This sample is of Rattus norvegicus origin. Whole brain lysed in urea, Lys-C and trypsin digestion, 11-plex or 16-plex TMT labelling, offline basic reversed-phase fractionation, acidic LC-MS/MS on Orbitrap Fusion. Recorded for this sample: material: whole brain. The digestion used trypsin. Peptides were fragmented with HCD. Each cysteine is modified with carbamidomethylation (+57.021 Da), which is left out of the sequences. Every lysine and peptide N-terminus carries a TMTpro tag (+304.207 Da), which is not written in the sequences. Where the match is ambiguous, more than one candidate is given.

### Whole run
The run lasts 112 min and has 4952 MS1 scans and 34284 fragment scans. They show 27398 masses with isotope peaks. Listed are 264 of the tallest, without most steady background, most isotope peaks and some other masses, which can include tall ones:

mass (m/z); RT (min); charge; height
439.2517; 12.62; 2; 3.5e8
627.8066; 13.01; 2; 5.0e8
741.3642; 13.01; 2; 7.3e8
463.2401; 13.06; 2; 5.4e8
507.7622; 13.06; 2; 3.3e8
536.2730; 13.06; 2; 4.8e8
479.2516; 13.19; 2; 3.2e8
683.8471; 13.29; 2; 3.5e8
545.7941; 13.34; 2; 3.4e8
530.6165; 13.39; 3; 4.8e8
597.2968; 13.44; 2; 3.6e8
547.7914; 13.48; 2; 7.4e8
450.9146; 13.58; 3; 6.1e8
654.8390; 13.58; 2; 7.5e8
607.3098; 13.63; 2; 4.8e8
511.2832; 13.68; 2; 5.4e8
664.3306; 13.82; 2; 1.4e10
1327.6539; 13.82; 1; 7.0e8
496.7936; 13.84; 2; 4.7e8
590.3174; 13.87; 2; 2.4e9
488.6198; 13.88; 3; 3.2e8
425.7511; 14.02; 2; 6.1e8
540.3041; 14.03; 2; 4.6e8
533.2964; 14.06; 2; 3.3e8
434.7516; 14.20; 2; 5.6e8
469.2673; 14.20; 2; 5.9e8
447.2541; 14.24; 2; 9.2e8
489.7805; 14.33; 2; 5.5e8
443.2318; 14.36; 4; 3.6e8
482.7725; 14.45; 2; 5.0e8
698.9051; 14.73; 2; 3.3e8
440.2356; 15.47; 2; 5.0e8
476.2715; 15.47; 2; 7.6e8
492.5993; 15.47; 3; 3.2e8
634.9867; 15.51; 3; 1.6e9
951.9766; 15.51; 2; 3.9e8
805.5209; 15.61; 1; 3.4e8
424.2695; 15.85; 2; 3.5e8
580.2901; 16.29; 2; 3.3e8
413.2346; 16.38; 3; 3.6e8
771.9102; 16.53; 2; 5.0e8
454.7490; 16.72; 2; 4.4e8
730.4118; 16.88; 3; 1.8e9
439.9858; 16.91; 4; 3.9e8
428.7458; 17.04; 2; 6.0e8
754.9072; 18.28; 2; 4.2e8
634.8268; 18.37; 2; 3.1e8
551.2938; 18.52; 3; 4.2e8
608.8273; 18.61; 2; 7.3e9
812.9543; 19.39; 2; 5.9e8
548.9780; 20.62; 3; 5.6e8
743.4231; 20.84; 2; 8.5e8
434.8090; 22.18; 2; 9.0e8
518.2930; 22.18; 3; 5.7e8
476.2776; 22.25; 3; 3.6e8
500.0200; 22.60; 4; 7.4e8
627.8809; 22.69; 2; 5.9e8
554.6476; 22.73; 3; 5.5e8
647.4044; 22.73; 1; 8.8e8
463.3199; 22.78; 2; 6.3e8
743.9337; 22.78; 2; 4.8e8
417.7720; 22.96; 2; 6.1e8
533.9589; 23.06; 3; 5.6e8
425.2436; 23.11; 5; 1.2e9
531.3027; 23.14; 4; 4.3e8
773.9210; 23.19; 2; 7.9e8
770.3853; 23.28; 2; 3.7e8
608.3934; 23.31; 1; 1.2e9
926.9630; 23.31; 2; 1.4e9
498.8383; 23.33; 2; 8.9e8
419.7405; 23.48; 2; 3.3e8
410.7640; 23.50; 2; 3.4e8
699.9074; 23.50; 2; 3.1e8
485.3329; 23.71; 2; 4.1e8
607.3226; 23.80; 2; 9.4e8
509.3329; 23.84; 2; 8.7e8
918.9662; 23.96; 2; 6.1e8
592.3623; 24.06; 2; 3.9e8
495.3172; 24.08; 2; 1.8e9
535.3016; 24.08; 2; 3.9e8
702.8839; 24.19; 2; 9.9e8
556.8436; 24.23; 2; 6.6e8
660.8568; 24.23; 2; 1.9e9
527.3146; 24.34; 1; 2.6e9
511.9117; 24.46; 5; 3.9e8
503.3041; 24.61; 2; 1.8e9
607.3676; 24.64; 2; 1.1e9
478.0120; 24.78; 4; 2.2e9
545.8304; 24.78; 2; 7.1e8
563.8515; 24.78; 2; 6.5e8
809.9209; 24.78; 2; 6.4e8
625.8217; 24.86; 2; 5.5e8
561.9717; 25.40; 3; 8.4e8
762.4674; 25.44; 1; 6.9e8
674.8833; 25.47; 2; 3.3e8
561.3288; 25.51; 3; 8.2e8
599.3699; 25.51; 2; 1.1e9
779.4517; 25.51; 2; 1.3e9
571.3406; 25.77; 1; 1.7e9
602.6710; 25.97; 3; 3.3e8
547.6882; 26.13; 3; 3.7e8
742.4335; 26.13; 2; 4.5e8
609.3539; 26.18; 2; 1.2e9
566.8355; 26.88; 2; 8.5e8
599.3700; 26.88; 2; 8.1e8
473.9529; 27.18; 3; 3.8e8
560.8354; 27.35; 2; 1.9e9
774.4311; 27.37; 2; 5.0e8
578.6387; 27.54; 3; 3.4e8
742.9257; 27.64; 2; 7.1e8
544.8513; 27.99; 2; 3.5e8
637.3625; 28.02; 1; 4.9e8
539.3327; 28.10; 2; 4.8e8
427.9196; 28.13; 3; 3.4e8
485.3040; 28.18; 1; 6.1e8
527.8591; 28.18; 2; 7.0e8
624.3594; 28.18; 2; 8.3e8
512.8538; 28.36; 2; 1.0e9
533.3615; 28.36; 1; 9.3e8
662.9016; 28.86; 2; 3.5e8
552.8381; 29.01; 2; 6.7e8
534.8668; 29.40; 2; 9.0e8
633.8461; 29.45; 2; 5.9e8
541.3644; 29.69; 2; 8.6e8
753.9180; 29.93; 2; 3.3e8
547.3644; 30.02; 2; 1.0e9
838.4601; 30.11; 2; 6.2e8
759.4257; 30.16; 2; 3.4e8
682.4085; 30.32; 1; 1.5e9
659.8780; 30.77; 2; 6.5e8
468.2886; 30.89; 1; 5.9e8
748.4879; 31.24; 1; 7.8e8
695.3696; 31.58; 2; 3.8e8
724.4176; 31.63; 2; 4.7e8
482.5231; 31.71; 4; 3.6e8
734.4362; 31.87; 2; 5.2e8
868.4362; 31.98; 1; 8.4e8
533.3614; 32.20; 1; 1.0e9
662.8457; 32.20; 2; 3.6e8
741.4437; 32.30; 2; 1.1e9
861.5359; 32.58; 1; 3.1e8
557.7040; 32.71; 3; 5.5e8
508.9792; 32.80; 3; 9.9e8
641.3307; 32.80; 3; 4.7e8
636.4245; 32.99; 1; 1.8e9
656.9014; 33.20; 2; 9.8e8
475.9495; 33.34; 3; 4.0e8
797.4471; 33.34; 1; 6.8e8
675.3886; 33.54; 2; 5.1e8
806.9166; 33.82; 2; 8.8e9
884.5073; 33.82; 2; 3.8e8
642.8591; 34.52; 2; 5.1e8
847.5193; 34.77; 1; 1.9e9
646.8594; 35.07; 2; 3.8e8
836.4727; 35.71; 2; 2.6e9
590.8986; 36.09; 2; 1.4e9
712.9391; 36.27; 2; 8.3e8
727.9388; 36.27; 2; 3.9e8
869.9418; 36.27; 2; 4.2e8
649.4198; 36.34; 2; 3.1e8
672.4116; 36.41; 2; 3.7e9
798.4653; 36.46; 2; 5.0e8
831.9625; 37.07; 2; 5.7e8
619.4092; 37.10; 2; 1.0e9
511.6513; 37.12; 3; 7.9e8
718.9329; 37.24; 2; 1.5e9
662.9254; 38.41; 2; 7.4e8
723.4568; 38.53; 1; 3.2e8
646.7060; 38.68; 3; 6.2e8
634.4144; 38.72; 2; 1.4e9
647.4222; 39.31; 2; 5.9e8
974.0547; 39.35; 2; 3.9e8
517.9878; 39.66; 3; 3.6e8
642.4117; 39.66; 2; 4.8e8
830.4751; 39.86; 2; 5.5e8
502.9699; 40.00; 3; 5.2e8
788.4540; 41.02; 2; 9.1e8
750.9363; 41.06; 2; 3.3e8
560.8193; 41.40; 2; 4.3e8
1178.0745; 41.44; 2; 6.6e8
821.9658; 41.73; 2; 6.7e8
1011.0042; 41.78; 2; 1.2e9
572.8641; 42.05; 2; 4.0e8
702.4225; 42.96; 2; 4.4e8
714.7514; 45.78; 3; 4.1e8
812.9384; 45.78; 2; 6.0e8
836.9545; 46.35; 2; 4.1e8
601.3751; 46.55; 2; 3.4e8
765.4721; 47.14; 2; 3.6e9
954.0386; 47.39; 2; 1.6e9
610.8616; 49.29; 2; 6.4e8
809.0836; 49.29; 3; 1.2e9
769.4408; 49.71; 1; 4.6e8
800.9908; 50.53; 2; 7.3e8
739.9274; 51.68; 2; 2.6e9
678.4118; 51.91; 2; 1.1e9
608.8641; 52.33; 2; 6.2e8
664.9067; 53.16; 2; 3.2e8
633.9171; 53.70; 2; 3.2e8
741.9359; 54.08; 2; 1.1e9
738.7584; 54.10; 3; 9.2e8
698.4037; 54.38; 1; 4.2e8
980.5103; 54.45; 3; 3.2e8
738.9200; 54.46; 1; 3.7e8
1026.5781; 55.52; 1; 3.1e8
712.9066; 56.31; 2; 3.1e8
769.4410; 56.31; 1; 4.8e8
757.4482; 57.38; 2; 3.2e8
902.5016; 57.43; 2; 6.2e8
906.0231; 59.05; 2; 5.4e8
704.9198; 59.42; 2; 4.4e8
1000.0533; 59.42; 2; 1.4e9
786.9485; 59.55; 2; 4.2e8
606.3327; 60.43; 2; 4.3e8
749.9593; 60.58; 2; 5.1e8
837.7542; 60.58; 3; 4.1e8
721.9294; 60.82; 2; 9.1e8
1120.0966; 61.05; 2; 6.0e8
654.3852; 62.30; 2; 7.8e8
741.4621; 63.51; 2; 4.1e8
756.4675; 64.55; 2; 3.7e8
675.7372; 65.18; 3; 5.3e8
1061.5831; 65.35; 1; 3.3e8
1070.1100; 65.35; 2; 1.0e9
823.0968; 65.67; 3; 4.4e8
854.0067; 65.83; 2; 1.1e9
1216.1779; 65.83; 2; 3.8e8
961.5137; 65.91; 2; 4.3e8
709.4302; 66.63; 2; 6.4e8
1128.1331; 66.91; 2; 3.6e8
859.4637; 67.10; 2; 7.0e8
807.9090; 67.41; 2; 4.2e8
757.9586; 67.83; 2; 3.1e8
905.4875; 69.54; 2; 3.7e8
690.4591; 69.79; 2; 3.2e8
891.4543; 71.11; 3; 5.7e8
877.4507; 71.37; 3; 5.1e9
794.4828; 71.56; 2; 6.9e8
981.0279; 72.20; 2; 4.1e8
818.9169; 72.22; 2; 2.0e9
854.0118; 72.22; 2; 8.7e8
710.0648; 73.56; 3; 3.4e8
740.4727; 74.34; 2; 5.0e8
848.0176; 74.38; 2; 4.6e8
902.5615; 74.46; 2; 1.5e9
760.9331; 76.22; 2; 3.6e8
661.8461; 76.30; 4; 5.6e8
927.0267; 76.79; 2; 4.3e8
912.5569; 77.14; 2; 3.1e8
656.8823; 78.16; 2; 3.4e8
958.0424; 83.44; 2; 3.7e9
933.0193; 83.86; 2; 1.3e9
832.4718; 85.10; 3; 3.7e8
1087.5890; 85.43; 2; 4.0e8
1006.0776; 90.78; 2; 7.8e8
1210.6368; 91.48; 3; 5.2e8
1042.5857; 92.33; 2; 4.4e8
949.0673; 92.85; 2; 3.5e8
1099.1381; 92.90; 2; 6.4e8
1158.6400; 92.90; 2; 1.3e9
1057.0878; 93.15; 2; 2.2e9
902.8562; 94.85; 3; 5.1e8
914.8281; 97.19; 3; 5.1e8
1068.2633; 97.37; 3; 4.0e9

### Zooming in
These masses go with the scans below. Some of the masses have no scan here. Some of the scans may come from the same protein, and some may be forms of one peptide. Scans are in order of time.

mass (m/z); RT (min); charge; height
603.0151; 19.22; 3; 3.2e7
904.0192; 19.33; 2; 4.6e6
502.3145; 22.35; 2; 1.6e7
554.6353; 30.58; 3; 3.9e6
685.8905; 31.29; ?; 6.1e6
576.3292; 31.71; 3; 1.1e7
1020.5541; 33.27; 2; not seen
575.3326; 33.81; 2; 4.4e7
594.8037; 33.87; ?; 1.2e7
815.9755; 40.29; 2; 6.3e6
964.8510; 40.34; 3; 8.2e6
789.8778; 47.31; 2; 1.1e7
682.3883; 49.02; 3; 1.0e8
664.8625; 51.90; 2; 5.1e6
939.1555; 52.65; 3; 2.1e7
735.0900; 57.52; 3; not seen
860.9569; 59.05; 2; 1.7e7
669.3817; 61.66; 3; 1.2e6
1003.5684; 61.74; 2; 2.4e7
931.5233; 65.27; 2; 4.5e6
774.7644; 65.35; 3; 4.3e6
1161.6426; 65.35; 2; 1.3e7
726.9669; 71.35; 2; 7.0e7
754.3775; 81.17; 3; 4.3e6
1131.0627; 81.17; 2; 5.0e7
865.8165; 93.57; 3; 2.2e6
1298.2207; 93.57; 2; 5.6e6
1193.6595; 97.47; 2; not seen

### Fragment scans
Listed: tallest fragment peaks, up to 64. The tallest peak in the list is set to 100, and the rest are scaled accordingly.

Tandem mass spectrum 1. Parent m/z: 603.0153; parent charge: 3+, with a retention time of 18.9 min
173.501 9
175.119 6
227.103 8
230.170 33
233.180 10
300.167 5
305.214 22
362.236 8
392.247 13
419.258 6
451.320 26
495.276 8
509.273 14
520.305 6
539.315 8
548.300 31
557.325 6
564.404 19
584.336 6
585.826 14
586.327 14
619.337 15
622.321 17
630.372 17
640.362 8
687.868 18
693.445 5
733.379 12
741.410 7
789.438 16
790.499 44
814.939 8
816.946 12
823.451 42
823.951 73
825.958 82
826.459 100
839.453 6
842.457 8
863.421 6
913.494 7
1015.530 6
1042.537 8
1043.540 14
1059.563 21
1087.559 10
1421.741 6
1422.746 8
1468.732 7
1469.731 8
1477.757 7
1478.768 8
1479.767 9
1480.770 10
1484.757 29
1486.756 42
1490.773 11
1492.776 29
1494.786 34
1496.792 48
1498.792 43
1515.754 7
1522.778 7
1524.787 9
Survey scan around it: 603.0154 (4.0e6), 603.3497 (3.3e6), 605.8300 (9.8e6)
Peak identities: 451.32 y1 +K, 564.40 y2 +L, 693.45 y3 +E, 790.50 y4 +P, 630.37 y8 2+, 362.24 b1 +G, 419.26 b2 +G, 548.30 b3 +E, 619.34 b4 +A, 733.38 b5 +N, 509.27 b7 2+ +QR, 622.32 b9 2+ +PE, 520.31 a3, 305.21 intact tag
Leading candidate: GGEANQRPELK
P(correct): 99%

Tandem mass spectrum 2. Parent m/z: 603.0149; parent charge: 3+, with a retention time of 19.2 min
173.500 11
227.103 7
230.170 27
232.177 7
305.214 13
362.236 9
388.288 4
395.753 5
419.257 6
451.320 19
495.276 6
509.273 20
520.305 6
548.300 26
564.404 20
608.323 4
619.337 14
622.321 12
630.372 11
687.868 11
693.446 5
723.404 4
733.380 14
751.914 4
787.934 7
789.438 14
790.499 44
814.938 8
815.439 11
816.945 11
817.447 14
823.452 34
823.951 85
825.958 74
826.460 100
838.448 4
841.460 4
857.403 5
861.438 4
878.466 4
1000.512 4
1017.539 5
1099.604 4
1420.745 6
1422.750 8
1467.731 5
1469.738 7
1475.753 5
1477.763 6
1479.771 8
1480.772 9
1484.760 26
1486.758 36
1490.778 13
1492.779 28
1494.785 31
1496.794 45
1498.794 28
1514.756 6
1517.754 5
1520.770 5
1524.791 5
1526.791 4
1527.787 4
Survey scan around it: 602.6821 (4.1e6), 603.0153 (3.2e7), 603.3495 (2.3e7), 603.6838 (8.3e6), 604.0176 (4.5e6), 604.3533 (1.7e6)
Same precursor as scan 1 and at about the same time. Recurring here: scan 1's b5, b7 2+, b9 2+, y1, y2, y3, y4 and y8 2+.
Peak identities: 451.32 y1 +K, 564.40 y2 +L, 693.45 y3 +E, 790.50 y4 +P, 395.75 y4 2+, 630.37 y8 2+, 723.40 y10 2+ +GE, 362.24 b1 +G, 419.26 b2 +G, 548.30 b3 +E, 619.34 b4 +A, 733.38 b5 +N, 861.44 b6 +Q, 1017.54 b7 +R, 509.27 b7 2+, 622.32 b9 2+ +PE, 1000.51 b7-NH3, 520.31 a3, 305.21 intact tag
Leading candidate: GGEANQRPELK
P(correct): 99%

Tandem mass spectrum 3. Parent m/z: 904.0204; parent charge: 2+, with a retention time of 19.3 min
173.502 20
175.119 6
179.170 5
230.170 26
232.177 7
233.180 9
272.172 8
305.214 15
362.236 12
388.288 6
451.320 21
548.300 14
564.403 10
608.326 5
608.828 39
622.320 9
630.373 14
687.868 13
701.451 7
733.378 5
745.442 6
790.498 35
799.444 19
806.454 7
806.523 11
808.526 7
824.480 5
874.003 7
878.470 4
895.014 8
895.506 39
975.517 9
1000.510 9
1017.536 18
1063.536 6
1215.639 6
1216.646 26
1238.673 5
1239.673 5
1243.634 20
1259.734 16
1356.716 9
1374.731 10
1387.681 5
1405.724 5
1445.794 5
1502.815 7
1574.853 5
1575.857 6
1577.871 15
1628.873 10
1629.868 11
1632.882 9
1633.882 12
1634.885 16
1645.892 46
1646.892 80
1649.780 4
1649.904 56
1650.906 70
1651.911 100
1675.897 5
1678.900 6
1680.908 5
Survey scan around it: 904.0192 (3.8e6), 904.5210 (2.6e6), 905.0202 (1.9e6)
The same neutral mass as scan 1, at another charge and at about the same time. Shared peaks include that scan's b1, b3, b5, b9 2+, y1, y2, y4 and y8 2+.
Peak identities: 451.32 y1 +K, 564.40 y2 +L, 790.50 y4 +PE, 1259.73 y8, 630.37 y8 2+, 1445.79 y10 +GE, 362.24 b1 +G, 548.30 b3 +GE, 733.38 b5 +AN, 1017.54 b7 +QR, 1243.63 b9 +PE, 622.32 b9 2+, 1356.72 b10 +L, 1000.51 b7-NH3, 1215.64 a9, 895.01 parent-H2O 2+, 895.51 parent-NH3 2+, 305.21 intact tag
Leading candidate: GGEANQRPELK
P(correct): 98%

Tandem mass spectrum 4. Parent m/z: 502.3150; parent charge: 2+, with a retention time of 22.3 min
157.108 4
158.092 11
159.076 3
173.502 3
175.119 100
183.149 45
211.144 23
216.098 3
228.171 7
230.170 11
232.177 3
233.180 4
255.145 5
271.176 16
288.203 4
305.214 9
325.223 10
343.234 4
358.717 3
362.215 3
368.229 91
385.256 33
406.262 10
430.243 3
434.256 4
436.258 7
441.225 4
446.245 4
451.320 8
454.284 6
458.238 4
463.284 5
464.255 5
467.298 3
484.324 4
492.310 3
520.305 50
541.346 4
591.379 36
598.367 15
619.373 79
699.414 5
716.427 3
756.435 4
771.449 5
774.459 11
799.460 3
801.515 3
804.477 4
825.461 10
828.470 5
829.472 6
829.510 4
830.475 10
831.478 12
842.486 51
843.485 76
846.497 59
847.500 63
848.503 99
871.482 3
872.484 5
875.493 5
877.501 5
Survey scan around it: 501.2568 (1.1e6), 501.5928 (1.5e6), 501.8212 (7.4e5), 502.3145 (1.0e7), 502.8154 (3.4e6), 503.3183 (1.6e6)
Peak identities: 175.12 y1 +R, 288.20 y2 +I, 385.26 y3 +P, 484.32 y4 +V, 541.35 y5 +G, 271.18 y5 2+, 598.37 y6 +G, 406.26 b1 +T, 463.28 b2 +G, 520.31 b3 +G, 619.37 b4 +V, 716.43 b5 +P, 829.51 b6 +I, 157.11 y1-H2O, 158.09 y1-NH3, 368.23 y3-NH3, 467.30 y4-NH3, 492.31 a3, 591.38 a4, 801.52 a6, 305.21 intact tag
Leading candidate: TGGVPIR
P(correct): 99%

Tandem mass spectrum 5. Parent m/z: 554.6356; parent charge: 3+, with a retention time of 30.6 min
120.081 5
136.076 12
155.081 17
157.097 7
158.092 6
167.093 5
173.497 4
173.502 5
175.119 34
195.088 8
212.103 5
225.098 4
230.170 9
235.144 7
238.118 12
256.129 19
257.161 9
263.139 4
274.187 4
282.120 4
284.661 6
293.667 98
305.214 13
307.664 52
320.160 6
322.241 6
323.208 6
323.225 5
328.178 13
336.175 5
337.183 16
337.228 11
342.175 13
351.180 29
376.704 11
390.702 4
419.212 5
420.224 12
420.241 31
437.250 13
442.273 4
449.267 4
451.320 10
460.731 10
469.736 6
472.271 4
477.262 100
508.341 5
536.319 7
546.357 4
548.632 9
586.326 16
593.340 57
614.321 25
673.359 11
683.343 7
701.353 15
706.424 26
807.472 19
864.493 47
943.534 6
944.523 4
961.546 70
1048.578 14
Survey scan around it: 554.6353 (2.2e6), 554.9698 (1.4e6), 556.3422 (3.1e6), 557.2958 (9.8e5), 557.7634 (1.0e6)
Peak identities: 175.12 y1 +R, 274.19 y2 +V, 437.25 y3 +Y, 536.32 y4 +V, 593.34 y5 +G, 706.42 y6 +L, 807.47 y7 +T, 864.49 y8 +G, 961.55 y9 +P, 1048.58 y10 +S, 420.24 b1 +D, 477.26 b2 +G, 614.32 b3 +H, 307.66 b3 2+, 701.35 b4 +S, 351.18 b4 2+, 158.09 y1-NH3, 257.16 y2-NH3, 420.22 y3-NH3, 943.53 y9-H2O, 944.52 y9-NH3, 472.27 y9-H2O 2+, 683.34 b4-H2O, 342.18 b4-H2O 2+, 390.70 b5-H2O 2+, 419.21 b6-H2O 2+, 469.74 b7-H2O 2+, 449.27 a2, 586.33 a3, 673.36 a4, 548.63 parent-H2O 3+, 155.08 int. PG, 157.10 int. GV, 167.09 int. GH-CO, 195.09 int. GH, 225.10 int. HS, 235.14 int. VY-CO, 238.12 int. PGT-H2O, 256.13 int. PGT, 263.14 int. VY, 282.12 int. GHS, 320.16 int. GVY, 136.08 Imm-Y, 305.21 intact tag
Leading candidate: DGHSPGTLGVYVR
P(correct): 99%

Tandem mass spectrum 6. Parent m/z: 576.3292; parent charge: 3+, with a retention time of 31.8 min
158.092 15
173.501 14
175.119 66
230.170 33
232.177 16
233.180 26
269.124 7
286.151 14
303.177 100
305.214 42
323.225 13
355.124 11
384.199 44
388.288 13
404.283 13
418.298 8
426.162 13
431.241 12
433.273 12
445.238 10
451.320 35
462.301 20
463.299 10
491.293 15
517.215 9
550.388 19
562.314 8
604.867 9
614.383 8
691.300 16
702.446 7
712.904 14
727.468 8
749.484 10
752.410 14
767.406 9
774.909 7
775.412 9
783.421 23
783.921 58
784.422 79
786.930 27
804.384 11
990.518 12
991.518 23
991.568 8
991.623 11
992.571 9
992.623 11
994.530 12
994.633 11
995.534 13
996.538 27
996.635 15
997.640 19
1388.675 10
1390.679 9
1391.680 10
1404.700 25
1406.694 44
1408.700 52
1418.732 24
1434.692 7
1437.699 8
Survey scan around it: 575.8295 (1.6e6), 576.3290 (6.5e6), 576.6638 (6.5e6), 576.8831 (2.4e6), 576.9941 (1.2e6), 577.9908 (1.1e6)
Peak identities: 175.12 y1 +R, 303.18 y2 +Q, 691.30 y6, 804.38 y7 +I, 491.29 b1 +W, 462.30 b2 2+ +K, 604.87 b5 2+ +IDG, 712.90 b7 2+ +SE, 158.09 y1-NH3, 286.15 y2-NH3, 463.30 a1, 305.21 intact tag
Leading candidate: WKIDGSEQR
P(correct): 99%

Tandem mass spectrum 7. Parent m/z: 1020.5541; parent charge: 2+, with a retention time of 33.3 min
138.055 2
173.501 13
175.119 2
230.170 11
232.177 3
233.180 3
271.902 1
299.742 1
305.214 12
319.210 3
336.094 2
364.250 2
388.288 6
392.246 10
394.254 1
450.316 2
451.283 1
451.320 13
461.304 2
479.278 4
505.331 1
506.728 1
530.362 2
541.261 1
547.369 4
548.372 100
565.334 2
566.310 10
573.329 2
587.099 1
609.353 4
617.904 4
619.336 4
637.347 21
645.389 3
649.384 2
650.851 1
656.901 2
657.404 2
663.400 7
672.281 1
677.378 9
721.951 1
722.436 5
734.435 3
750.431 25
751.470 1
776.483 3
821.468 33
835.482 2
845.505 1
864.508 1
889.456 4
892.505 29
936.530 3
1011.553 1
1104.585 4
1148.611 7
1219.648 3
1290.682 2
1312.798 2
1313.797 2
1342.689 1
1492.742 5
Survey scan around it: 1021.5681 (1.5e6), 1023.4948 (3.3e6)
Peak identities: 451.32 y1 +K, 548.37 y2 +P, 663.40 y3 +D, 734.44 y4 +A, 835.48 y5 +T, 936.53 y6 +T, 1148.61 y8 +PD, 1219.65 y9 +A, 1290.68 y10 +A, 392.25 b1 +S, 479.28 b2 +S, 566.31 b3 +S, 637.35 b4 +A, 750.43 b5 +L, 821.47 b6 +A, 892.51 b7 +A, 1104.59 b9 +PD, 1492.74 b13, 530.36 y2-H2O, 645.39 y3-H2O, 619.34 b4-H2O, 364.25 a1, 451.28 a2, 609.35 a4, 722.44 a5, 864.51 a7, 1011.55 parent-H2O 2+, 305.21 intact tag
Leading candidate: SSSALAAPDTTADPK
P(correct): 99%

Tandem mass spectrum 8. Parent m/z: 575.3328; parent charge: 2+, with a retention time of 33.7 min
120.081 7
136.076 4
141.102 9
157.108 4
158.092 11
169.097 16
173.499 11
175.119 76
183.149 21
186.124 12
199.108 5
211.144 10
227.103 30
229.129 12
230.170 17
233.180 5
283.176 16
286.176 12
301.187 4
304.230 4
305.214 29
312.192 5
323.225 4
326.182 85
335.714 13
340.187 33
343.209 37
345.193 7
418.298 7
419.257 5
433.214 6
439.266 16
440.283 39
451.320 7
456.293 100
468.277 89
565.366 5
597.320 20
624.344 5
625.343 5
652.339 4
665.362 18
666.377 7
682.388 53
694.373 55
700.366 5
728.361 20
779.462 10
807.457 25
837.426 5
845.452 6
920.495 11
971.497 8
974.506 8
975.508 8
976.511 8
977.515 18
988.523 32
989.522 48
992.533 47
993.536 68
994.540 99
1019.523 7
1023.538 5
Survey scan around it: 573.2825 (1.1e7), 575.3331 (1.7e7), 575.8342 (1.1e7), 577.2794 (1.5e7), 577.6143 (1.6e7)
Peak identities: 175.12 y1 +R, 343.21 y3 +PA, 456.29 y4 +L, 682.39 y6 +PE, 468.28 b1 +Y, 694.37 b3 +PE, 807.46 b4 +L, 157.11 y1-H2O, 158.09 y1-NH3, 229.13 y2-NH3, 326.18 y3-NH3, 439.27 y4-NH3, 665.36 y6-NH3, 440.28 a1, 666.38 a3, 779.46 a4, 141.10 int. PA-CO, 169.10 int. PA, 183.15 int. LP-CO, 199.11 int. PE-CO, 211.14 int. LP, 227.10 int. PE, 340.19 int. PEL, 136.08 Imm-Y, 305.21 intact tag
Leading candidate: YPELPAR
P(correct): 90%

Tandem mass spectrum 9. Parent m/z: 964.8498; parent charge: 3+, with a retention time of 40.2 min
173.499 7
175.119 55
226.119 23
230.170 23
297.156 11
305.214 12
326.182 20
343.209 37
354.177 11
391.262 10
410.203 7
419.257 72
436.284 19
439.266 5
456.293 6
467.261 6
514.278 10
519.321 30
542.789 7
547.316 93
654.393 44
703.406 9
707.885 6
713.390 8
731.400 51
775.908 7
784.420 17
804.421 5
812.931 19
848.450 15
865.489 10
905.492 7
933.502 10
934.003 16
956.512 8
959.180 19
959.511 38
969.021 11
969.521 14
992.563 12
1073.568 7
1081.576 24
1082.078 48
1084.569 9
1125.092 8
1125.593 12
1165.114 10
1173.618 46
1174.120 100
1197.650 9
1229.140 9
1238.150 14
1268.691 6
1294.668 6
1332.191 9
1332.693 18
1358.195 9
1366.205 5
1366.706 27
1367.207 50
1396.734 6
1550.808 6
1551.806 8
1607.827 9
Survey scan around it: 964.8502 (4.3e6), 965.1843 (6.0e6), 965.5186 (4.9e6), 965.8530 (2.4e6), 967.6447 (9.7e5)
Peak identities: 175.12 y1 +R, 343.21 y3 +PA, 456.29 y4 +I, 654.39 y6 +PT, 784.42 y16 2+, 812.93 y17 2+ +G, 848.45 y18 2+ +A, 933.50 y20 2+ +GL, 969.02 y21 2+ +A, 1081.58 y23 2+ +PQ, 1125.09 y24 2+ +S, 1173.62 y25 2+ +P, 419.26 b1 +N, 547.32 b2 +Q, 731.40 b4 +PS, 956.51 b6 +PQ, 1084.57 b8 +AG, 1197.65 b9 +L, 1268.69 b10 +A, 326.18 y3-NH3, 439.27 y4-NH3, 992.56 y10-NH3, 1396.73 y14-NH3, 1550.81 y16-NH3, 775.91 y16-NH3 2+, 1607.83 y17-NH3, 804.42 y17-NH3 2+, 1165.11 y25-NH3 2+, 1229.14 y26-NH3 2+, 713.39 b4-H2O, 391.26 a1, 519.32 a2, 703.41 a4, 959.18 parent-NH3 3+, 226.12 int. QP, 297.16 int. PQA, 354.18 int. PQAG, 410.20 int. QPSP, 467.26 int. PQAGL, 305.21 intact tag, 934.00 y20 2+ 13C, 959.51 parent-NH3 3+ 13C, 969.52 y21 2+ 13C, 1082.08 y23 2+ 13C, 1125.59 y24 2+ 13C, 1174.12 y25 2+ 13C, 1551.81 y16-NH3 13C
Leading candidate: NQPSPQAGLAGPGPSGYGAARPTIPAR
P(correct): 99%

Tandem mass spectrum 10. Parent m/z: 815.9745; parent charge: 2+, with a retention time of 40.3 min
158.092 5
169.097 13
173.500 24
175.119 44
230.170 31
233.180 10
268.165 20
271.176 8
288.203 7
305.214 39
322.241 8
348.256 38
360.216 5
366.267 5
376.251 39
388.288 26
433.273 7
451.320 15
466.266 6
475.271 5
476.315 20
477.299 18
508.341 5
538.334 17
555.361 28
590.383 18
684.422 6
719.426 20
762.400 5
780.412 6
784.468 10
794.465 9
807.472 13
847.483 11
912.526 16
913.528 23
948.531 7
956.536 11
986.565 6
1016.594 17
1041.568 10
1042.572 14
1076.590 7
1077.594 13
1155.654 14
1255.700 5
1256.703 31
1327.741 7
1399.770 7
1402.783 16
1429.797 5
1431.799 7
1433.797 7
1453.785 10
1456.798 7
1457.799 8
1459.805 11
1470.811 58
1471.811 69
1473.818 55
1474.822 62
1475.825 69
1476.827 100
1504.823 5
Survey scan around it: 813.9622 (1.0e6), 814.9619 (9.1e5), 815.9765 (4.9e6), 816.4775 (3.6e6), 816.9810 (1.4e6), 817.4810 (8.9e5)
Peak identities: 175.12 y1 +R, 288.20 y2 +L, 555.36 y5 +PAV, 784.47 y7 +TQ, 912.53 y8 +Q, 1041.57 y9 +E, 1255.70 y11 +TL, 376.25 b1 +A, 477.30 b2 +T, 590.38 b3 +L, 719.43 b4 +E, 847.48 b5 +Q, 948.53 b6 +T, 1076.59 b7 +Q, 158.09 y1-NH3, 271.18 y2-NH3, 538.33 y5-NH3, 348.26 a1, 268.17 int. PAV, 305.21 intact tag
Leading candidate: ATLEQTQPAVLR
P(correct): 99%

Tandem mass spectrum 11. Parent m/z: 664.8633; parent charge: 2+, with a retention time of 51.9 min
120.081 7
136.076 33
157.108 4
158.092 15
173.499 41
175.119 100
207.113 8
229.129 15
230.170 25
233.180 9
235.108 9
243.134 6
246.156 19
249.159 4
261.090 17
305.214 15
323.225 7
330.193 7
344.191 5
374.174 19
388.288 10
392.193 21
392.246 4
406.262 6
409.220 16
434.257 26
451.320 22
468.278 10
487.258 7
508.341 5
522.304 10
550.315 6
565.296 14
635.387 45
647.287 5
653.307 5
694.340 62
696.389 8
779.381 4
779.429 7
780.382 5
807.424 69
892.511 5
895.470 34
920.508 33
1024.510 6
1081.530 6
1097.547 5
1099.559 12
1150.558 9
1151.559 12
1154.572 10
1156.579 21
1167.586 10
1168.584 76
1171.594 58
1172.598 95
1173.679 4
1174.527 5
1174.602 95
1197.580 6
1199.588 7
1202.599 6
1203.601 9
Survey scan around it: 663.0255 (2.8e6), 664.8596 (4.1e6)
Peak identities: 175.12 y1 +R, 246.16 y2 +A, 409.22 y3 +Y, 522.30 y4 +I, 635.39 y5 +L, 895.47 y7 +ME, 434.26 b1 +E, 565.30 b2 +M, 694.34 b3 +E, 807.42 b4 +L, 920.51 b5 +I, 157.11 y1-H2O, 158.09 y1-NH3, 229.13 y2-NH3, 392.19 y3-NH3, 406.26 a1, 779.43 a4, 892.51 a5, 207.11 int. YA-CO, 235.11 int. YA, 243.13 int. EL, 261.09 int. ME, 374.17 int. MEL, 487.26 int. MELI, 136.08 Imm-Y, 305.21 intact tag
Leading candidate: EMELIYAR
P(correct): 99%

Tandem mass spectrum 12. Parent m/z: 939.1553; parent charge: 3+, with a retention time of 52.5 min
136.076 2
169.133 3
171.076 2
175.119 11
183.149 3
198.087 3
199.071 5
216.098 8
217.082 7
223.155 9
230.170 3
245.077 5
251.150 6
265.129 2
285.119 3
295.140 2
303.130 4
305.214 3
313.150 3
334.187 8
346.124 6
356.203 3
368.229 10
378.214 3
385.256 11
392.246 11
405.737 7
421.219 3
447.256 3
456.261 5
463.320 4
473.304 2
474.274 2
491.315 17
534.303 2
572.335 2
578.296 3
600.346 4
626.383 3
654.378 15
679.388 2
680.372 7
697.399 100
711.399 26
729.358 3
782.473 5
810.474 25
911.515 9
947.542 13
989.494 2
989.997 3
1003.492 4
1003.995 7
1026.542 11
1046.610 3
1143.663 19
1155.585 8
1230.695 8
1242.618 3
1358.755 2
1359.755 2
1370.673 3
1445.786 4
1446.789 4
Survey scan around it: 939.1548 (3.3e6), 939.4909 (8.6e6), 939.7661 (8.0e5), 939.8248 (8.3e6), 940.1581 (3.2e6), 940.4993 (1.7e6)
Peak identities: 175.12 y1 +R, 385.26 y3 +PI, 600.35 y5 +SQ, 697.40 y6 +P, 947.54 y8 +HI, 474.27 y8 2+, 1046.61 y9 +V, 1143.66 y10 +P, 572.34 y10 2+, 1230.70 y11 +S, 1358.76 y12 +Q, 1445.79 y13 +S, 392.25 b1 +S, 491.32 b2 +V, 654.38 b3 +Y, 711.40 b4 +G, 810.47 b5 +V, 911.52 b6 +T, 1026.54 b7 +D, 1155.59 b8 +E, 1242.62 b9 +S, 1370.67 b10 +Q, 1003.49 b16 2+, 368.23 y3-NH3, 679.39 y6-H2O, 680.37 y6-NH3, 473.30 b2-H2O, 463.32 a2, 626.38 a3, 782.47 a5, 198.09 int. SQ-H2O, 199.07 int. TD-H2O, 216.10 int. SQ, 217.08 int. TD, 223.16 int. HI-CO, 245.08 int. DE, 251.15 int. HI, 285.12 int. SQS-H2O, 295.14 int. QSP-H2O, 303.13 int. SQS, 313.15 int. QSP, 334.19 int. PVH, 346.12 int. TDE, 421.22 int. SPVH, 136.08 Imm-Y, 305.21 intact tag, 1004.00 b16 2+ 13C, 1359.76 y12 13C, 1446.79 y13 13C
Leading candidate: SVYGVTDESQSQSPVHIPSQPIR
P(correct): 99%

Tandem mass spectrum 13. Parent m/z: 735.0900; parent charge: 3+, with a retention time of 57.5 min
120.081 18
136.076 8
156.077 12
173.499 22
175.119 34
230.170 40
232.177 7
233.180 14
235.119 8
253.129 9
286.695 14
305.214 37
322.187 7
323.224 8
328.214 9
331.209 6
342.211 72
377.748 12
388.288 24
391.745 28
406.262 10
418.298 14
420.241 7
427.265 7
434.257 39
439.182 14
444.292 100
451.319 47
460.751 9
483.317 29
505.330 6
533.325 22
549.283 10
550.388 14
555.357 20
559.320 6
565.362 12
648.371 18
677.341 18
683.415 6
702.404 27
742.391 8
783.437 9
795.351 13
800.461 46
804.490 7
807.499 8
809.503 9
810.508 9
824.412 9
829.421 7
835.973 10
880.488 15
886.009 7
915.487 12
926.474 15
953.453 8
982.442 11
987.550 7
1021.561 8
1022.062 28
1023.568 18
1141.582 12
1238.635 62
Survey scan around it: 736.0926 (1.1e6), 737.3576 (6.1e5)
Peak identities: 175.12 y1 +R, 331.21 y3 +GV, 444.29 y4 +L, 559.32 y5 +D, 800.46 y7 +LQ, 915.49 y8 +D, 1141.58 y10 +PE, 1238.64 y11 +P, 835.97 y12 2+ +K, 434.26 b1 +E, 533.33 b2 +V, 483.32 b3 2+ +K, 702.40 b7 2+, 880.49 b10 2+ +LQD, 427.27 y4-NH3, 783.44 y7-NH3, 406.26 a1, 505.33 a2, 439.18 int. PPED, 305.21 intact tag
Leading candidate: EVKPPEDLQDLGVR
P(correct): 99%

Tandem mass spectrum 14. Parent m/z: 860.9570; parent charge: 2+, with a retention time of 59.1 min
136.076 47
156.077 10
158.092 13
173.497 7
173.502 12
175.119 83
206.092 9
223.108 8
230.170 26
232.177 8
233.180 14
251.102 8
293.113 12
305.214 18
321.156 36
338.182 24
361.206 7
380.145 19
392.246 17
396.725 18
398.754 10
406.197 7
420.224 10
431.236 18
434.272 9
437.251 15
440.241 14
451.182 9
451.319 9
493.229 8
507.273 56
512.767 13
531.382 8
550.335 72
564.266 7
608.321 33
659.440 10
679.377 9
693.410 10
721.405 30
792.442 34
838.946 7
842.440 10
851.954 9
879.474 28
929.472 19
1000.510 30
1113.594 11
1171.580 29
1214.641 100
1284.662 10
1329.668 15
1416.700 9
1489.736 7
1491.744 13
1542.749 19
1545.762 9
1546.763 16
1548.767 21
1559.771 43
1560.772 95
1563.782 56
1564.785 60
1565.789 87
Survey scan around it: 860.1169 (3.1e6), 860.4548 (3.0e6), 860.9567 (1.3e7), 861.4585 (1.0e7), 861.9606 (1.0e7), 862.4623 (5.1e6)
Peak identities: 175.12 y1 +R, 338.18 y2 +Y, 437.25 y3 +V, 550.34 y4 +L, 679.38 y5 +E, 842.44 y6 +Y, 929.47 y7 +S, 1000.51 y8 +A, 1113.59 y9 +I, 1214.64 y10 +T, 1329.67 y11 +D, 392.25 b1 +S, 507.27 b2 +D, 608.32 b3 +T, 721.41 b4 +I, 792.44 b5 +A, 879.47 b6 +S, 1171.58 b8 +YE, 1284.66 b9 +L, 158.09 y1-NH3, 321.16 y2-NH3, 420.22 y3-NH3, 693.41 a4, 851.95 parent-H2O 2+, 223.11 int. SY-CO, 251.10 int. SY, 293.11 int. YE, 380.15 int. SYE, 406.20 int. YEL, 451.18 int. ASYE, 493.23 int. SYEL, 136.08 Imm-Y, 305.21 intact tag
Leading candidate: SDTIASYELVYR
P(correct): 99%

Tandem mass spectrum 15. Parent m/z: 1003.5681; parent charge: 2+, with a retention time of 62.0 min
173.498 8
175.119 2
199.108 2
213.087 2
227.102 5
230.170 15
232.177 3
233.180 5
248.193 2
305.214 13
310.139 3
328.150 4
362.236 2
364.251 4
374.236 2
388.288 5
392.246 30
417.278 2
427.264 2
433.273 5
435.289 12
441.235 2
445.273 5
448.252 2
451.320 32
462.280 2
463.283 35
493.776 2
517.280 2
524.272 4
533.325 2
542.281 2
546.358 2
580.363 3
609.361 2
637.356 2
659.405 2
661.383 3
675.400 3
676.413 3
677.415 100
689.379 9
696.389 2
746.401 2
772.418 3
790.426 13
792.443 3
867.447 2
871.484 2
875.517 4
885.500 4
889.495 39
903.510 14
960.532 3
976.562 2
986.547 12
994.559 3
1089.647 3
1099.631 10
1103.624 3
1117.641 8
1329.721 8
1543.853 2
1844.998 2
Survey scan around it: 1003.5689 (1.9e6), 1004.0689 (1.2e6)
Peak identities: 451.32 y1 +K, 580.36 y2 +E, 677.42 y3 +P, 792.44 y4 +D, 889.50 y5 +P, 1103.62 y7 +TL, 1543.85 y11, 392.25 b1 +S, 463.28 b2 +A, 689.38 b4 +PE, 790.43 b5 +T, 903.51 b6 +L, 1117.64 b8 +TL, 1329.72 b10 +PD, 659.41 y3-H2O, 871.48 y5-H2O, 445.27 b2-H2O, 885.50 b6-H2O, 986.55 b7-H2O, 1099.63 b8-H2O, 364.25 a1, 435.29 a2, 661.38 a4, 875.52 a6, 1089.65 a8, 994.56 parent-H2O 2+, 199.11 int. PE-CO, 213.09 int. PD, 227.10 int. PE, 310.14 int. PDP, 328.15 int. PET, 441.24 int. PETL, 542.28 int. PETLT, 305.21 intact tag
Leading candidate: SAPETLTLPDPEK
P(correct): 99%

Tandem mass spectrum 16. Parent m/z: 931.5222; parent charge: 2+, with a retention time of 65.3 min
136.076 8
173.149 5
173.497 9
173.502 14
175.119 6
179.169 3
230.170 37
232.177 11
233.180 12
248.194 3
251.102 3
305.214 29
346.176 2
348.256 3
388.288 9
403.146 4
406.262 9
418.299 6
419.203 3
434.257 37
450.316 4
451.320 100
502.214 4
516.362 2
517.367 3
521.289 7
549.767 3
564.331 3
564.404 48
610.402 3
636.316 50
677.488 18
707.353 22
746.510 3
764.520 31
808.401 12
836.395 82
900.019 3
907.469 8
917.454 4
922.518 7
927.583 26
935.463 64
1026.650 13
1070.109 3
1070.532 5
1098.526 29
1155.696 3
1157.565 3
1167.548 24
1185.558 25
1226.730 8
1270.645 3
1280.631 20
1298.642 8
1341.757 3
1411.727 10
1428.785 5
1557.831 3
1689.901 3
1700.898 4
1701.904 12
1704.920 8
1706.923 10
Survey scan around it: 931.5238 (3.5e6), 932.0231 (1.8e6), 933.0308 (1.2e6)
Peak identities: 451.32 y1 +K, 564.40 y2 +I, 677.49 y3 +I, 764.52 y4 +S, 927.58 y5 +Y, 1026.65 y6 +V, 1155.70 y7 +E, 1226.73 y8 +A, 1341.76 y9 +D, 1428.79 y10 +S, 434.26 b1 +E, 521.29 b2 +S, 636.32 b3 +D, 707.35 b4 +A, 836.40 b5 +E, 935.46 b6 +V, 1098.53 b7 +Y, 1185.56 b8 +S, 1298.64 b9 +I, 1411.73 b10 +I, 746.51 y4-H2O, 917.45 b6-H2O, 1167.55 b8-H2O, 1280.63 b9-H2O, 406.26 a1, 808.40 a5, 907.47 a6, 1070.53 a7, 1157.57 a8, 1270.65 a9, 922.52 parent-H2O 2+, 251.10 int. YS, 403.15 int. SDAE, 136.08 Imm-Y, 305.21 intact tag
Leading candidate: ESDAEVYSIIK
P(correct): 99%

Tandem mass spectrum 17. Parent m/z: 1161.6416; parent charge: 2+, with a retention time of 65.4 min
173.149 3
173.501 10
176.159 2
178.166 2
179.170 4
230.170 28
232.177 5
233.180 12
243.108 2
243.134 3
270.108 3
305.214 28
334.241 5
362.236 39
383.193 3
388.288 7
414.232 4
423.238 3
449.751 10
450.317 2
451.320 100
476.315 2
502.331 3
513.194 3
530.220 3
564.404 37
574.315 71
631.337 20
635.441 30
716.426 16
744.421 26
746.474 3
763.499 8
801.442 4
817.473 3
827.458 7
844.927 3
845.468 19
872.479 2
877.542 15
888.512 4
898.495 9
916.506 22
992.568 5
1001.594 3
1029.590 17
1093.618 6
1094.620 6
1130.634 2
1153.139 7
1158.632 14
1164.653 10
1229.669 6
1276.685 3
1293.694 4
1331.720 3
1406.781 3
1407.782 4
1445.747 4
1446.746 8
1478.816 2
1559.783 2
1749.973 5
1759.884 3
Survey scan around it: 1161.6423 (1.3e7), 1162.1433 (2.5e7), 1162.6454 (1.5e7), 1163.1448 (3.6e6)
Peak identities: 451.32 y1 +K, 564.40 y2 +I, 635.44 y3 +A, 763.50 y4 +Q, 877.54 y5 +N, 992.57 y6 +D, 1093.62 y7 +T, 1164.65 y8 +A, 1293.69 y9 +E, 1406.78 y10 +L, 362.24 b1 +G, 574.32 b3 +PD, 631.34 b4 +G, 744.42 b5 +L, 845.47 b6 +T, 916.51 b7 +A, 1029.59 b8 +L, 1158.63 b9 +E, 1229.67 b10 +A, 1445.75 b12 +TD, 1559.78 b13 +N, 746.47 y4-NH3, 827.46 b6-H2O, 898.50 b7-H2O, 334.24 a1, 716.43 a5, 817.47 a6, 888.51 a7, 1001.59 a8, 1130.63 a9, 1153.14 parent-NH3 2+, 243.11 int. NQ, 243.13 int. LE, 270.11 int. PDG, 383.19 int. PDGL, 305.21 intact tag, 1094.62 y7 13C, 1407.78 y10 13C, 1446.75 b12 13C
Leading candidate: GPDGLTALEATDNQAIK
P(correct): 99%

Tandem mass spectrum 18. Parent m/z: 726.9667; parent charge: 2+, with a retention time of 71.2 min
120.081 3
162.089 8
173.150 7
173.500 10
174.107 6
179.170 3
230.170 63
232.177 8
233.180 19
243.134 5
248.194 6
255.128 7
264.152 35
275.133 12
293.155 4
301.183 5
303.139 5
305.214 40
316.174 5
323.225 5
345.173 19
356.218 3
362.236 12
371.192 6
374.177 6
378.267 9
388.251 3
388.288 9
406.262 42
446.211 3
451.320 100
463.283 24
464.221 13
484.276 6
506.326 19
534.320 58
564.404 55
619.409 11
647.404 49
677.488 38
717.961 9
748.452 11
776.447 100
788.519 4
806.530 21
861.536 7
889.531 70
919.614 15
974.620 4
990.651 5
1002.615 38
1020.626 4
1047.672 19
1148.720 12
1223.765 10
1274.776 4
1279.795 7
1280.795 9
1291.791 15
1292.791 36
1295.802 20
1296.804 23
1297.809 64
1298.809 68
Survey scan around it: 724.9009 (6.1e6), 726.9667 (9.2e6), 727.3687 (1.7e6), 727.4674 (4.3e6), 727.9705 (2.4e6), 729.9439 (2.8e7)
Peak identities: 451.32 y1 +K, 564.40 y2 +L, 677.49 y3 +L, 806.53 y4 +E, 919.61 y5 +L, 990.65 y6 +A, 1047.67 y7 +G, 406.26 b1 +T, 463.28 b2 +G, 534.32 b3 +A, 647.40 b4 +L, 776.45 b5 +E, 889.53 b6 +L, 1002.62 b7 +L, 788.52 y4-H2O, 378.27 a1, 506.33 a3, 619.41 a4, 748.45 a5, 861.54 a6, 974.62 a7, 717.96 parent-H2O 2+, 243.13 int. LE, 356.22 int. LEL, 371.19 int. GALE, 305.21 intact tag
Leading candidate: TGALELLK
P(correct): 99%

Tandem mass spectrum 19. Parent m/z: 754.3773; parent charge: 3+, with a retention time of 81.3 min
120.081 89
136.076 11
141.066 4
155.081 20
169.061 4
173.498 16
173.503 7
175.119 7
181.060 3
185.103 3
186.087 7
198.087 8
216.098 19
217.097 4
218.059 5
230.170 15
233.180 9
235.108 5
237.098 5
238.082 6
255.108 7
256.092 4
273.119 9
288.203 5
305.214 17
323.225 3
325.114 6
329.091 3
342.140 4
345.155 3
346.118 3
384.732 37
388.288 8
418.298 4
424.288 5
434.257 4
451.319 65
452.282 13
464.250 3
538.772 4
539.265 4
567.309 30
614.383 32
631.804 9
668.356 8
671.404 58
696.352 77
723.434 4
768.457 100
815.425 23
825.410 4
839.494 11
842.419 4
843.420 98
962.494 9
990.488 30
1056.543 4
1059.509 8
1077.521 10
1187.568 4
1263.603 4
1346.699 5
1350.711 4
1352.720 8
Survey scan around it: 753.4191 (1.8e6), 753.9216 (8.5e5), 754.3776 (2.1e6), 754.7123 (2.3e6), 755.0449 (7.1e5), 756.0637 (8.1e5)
Peak identities: 451.32 y1 +K, 614.38 y2 +Y, 671.40 y3 +G, 768.46 y4 +P, 384.73 y4 2+, 839.49 y5 +A, 1056.54 y7 +GC, 452.28 b1 +F, 567.31 b2 +D, 696.35 b3 +E, 843.42 b4 +F, 990.49 b5 +F, 1077.52 b6 +S, 825.41 b4-H2O, 1059.51 b6-H2O, 1187.57 b7-H2O, 424.29 a1, 668.36 a3, 815.43 a4, 962.49 a5, 155.08 int. PG, 186.09 int. QG, 198.09 int. SQ-H2O, 216.10 int. SQ, 217.10 int. FS-H2O, 218.06 int. GC, 235.11 int. FS, 255.11 int. SQG-H2O, 273.12 int. SQG, 346.12 int. QGC, 120.08 Imm-F, 136.08 Imm-Y, 305.21 intact tag
Leading candidate: FDEFFSQGCAPGYK
P(correct): 99%

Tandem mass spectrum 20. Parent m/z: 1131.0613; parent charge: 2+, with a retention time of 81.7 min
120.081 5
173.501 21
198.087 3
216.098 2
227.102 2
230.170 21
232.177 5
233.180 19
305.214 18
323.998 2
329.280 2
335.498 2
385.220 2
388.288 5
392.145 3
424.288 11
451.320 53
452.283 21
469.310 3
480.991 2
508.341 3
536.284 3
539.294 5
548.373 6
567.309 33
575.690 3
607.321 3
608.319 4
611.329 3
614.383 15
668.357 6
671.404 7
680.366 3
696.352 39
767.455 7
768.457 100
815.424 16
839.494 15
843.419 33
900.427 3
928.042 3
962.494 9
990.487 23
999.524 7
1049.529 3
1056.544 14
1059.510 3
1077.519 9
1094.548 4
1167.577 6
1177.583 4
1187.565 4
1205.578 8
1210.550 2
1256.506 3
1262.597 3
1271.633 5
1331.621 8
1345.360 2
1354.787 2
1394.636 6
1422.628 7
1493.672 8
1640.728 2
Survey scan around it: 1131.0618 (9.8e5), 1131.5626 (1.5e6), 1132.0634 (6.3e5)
The same neutral mass as scan 19, in a different charge state and at about the same time. The peaks in common include that scan's b5, b6, y1, y2, y3, y4, y5 and y7.
Peak identities: 451.32 y1 +K, 614.38 y2 +Y, 671.40 y3 +G, 768.46 y4 +P, 839.49 y5 +A, 999.52 y6 +C, 1056.54 y7 +G, 1271.63 y9 +SQ, 452.28 b1 +F, 567.31 b2 +D, 696.35 b3 +E, 843.42 b4 +F, 990.49 b5 +F, 1077.52 b6 +S, 1205.58 b7 +Q, 1262.60 b8 +G, 1422.63 b9 +C, 1493.67 b10 +A, 1167.58 y8-NH3, 1059.51 b6-H2O, 1187.57 b7-H2O, 424.29 a1, 668.36 a3, 815.42 a4, 962.49 a5, 1049.53 a6, 1177.58 a7, 1394.64 a9, 198.09 int. SQ-H2O, 216.10 int. SQ, 392.15 int. DEF, 120.08 Imm-F, 305.21 intact tag
Leading candidate: FDEFFSQGCAPGYK
P(correct): 99%

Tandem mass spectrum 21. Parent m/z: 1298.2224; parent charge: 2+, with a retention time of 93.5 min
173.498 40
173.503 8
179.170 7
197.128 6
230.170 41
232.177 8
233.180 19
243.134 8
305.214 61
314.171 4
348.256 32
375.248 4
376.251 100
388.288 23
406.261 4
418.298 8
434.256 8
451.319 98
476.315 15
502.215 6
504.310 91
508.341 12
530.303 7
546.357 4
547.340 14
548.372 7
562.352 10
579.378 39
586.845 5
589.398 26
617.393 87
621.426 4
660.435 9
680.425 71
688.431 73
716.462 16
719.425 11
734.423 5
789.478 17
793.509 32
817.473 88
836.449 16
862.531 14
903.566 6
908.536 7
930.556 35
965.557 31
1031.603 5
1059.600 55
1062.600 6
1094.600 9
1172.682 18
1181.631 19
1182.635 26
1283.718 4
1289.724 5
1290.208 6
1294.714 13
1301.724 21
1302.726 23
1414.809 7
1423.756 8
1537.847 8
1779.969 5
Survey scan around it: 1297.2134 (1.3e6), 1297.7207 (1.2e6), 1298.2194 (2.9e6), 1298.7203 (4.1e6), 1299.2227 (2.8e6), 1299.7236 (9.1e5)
Peak identities: 451.32 y1 +K, 579.38 y2 +Q, 680.43 y3 +T, 793.51 y4 +I, 908.54 y5 +D, 965.56 y6 +G, 1094.60 y7 +E, 1181.63 y8 +S, 1294.71 y9 +L, 1423.76 y10 +E, 376.25 b1 +A, 504.31 b2 +Q, 617.39 b3 +L, 688.43 b4 +A, 817.47 b5 +E, 930.56 b6 +L, 1059.60 b7 +E, 1172.68 b8 +L, 1301.72 b9 +E, 1414.81 b10 +L, 562.35 y2-NH3, 1283.72 b9-H2O, 348.26 a1, 476.32 a2, 589.40 a3, 660.44 a4, 789.48 a5, 1031.60 a7, 243.13 int. EL, 314.17 int. LAE, 305.21 intact tag, 1182.64 y8 13C, 1302.73 b9 13C
Leading candidate: AQLAELELELSEGDITQK
P(correct): 99%

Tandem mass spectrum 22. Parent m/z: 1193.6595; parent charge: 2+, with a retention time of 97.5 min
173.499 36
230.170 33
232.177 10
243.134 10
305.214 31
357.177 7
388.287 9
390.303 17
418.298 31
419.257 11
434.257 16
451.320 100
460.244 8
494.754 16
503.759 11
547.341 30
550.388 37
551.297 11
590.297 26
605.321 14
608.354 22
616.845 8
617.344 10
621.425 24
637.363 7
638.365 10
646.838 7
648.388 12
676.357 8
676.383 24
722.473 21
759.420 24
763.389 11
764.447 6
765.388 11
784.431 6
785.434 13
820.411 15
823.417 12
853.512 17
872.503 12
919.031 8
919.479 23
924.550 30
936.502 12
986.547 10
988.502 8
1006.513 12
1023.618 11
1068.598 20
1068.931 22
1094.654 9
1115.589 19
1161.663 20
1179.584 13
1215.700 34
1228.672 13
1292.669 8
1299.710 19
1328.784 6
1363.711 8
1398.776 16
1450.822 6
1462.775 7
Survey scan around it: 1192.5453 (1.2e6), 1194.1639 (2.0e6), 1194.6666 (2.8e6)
Peak identities: 451.32 y1 +K, 550.39 y2 +V, 621.43 y3 +A, 722.47 y4 +T, 853.51 y5 +M, 924.55 y6 +A, 1023.62 y7 +V, 1094.65 y8 +A, 1450.82 y11 +NEL, 418.30 b1 +L, 547.34 b2 +E, 676.38 b3 +E, 823.42 b4 +M(+15.99), 936.50 b5 +I, 1179.58 b7 +NE, 1292.67 b8 +L, 1363.71 b9 +A, 1462.78 b10 +V, 759.42 b4-CH4SO, 872.50 b5-CH4SO, 986.55 b6-CH4SO, 1115.59 b7-CH4SO, 1228.67 b8-CH4SO, 1299.71 b9-CH4SO, 1398.78 b10-CH4SO, 390.30 a1, 648.39 a3, 1161.66 parent-CH4SO 2+, 357.18 int. INE, 305.21 intact tag
Leading candidate: LEEM(+15.99)INELAVAMTAVK
P(correct): 99%

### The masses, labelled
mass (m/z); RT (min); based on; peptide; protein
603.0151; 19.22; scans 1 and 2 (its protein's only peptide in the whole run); GGEANQRPELK; Dag1 (rests on one peptide)
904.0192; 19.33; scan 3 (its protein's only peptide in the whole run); GGEANQRPELK; Dag1 (rests on one peptide)
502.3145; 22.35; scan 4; TGGVPIR; RCG20857 (A6JDP6)
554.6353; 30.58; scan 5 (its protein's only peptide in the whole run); DGHSPGTLGVYVR; Ptpru (rests on one peptide)
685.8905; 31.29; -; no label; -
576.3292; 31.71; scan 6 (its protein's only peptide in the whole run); WKIDGSEQR; Ig kappa chain C region, A allele (P01836) (rests on one peptide)
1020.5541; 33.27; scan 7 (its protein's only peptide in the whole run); SSSALAAPDTTADPK; Arid1b (rests on one peptide)
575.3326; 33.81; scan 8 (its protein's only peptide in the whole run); YPELPAR; Map4 (rests on one peptide)
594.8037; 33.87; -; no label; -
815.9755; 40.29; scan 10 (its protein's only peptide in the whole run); ATLEQTQPAVLR; Cacna1b (rests on one peptide)
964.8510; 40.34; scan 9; NQPSPQAGLAGPGPSGYGAARPTIPAR; Synj1
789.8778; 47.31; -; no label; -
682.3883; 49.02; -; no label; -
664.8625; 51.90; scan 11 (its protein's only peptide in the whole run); EMELIYAR; Mvp (rests on one peptide)
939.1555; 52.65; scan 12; SVYGVTDESQSQSPVHIPSQPIR; RCG20857 (A6JDP6)
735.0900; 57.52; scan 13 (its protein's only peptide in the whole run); EVKPPEDLQDLGVR; Abcc8 (rests on one peptide)
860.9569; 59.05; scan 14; SDTIASYELVYR; Ptprd
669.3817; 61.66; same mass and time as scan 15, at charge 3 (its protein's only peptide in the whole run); SAPETLTLPDPEK; Pitpnc1 (rests on one peptide)
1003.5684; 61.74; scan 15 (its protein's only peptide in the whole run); SAPETLTLPDPEK; Pitpnc1 (rests on one peptide)
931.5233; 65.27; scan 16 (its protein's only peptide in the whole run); ESDAEVYSIIK; Shmt1 (rests on one peptide)
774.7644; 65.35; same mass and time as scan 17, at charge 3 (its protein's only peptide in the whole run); GPDGLTALEATDNQAIK; Mtpn (rests on one peptide)
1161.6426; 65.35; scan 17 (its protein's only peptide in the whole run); GPDGLTALEATDNQAIK; Mtpn (rests on one peptide)
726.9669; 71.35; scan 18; TGALELLK; Gsn
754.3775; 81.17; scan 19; FDEFFSQGCAPGYK; Tf
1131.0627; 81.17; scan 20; FDEFFSQGCAPGYK; Tf
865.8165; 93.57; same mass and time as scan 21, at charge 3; AQLAELELELSEGDITQK; Dip2b
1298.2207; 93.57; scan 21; AQLAELELELSEGDITQK; Dip2b
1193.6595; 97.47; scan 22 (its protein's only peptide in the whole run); LEEM(+15.99)INELAVAMTAVK; Tmed2 (rests on one peptide)

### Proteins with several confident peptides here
- Scans 4 and 12: 2 peptides of RCG20857 (rCG_20857, A6JDP6). These scans cover residues 6-12 and 197-219 of its 395 residues.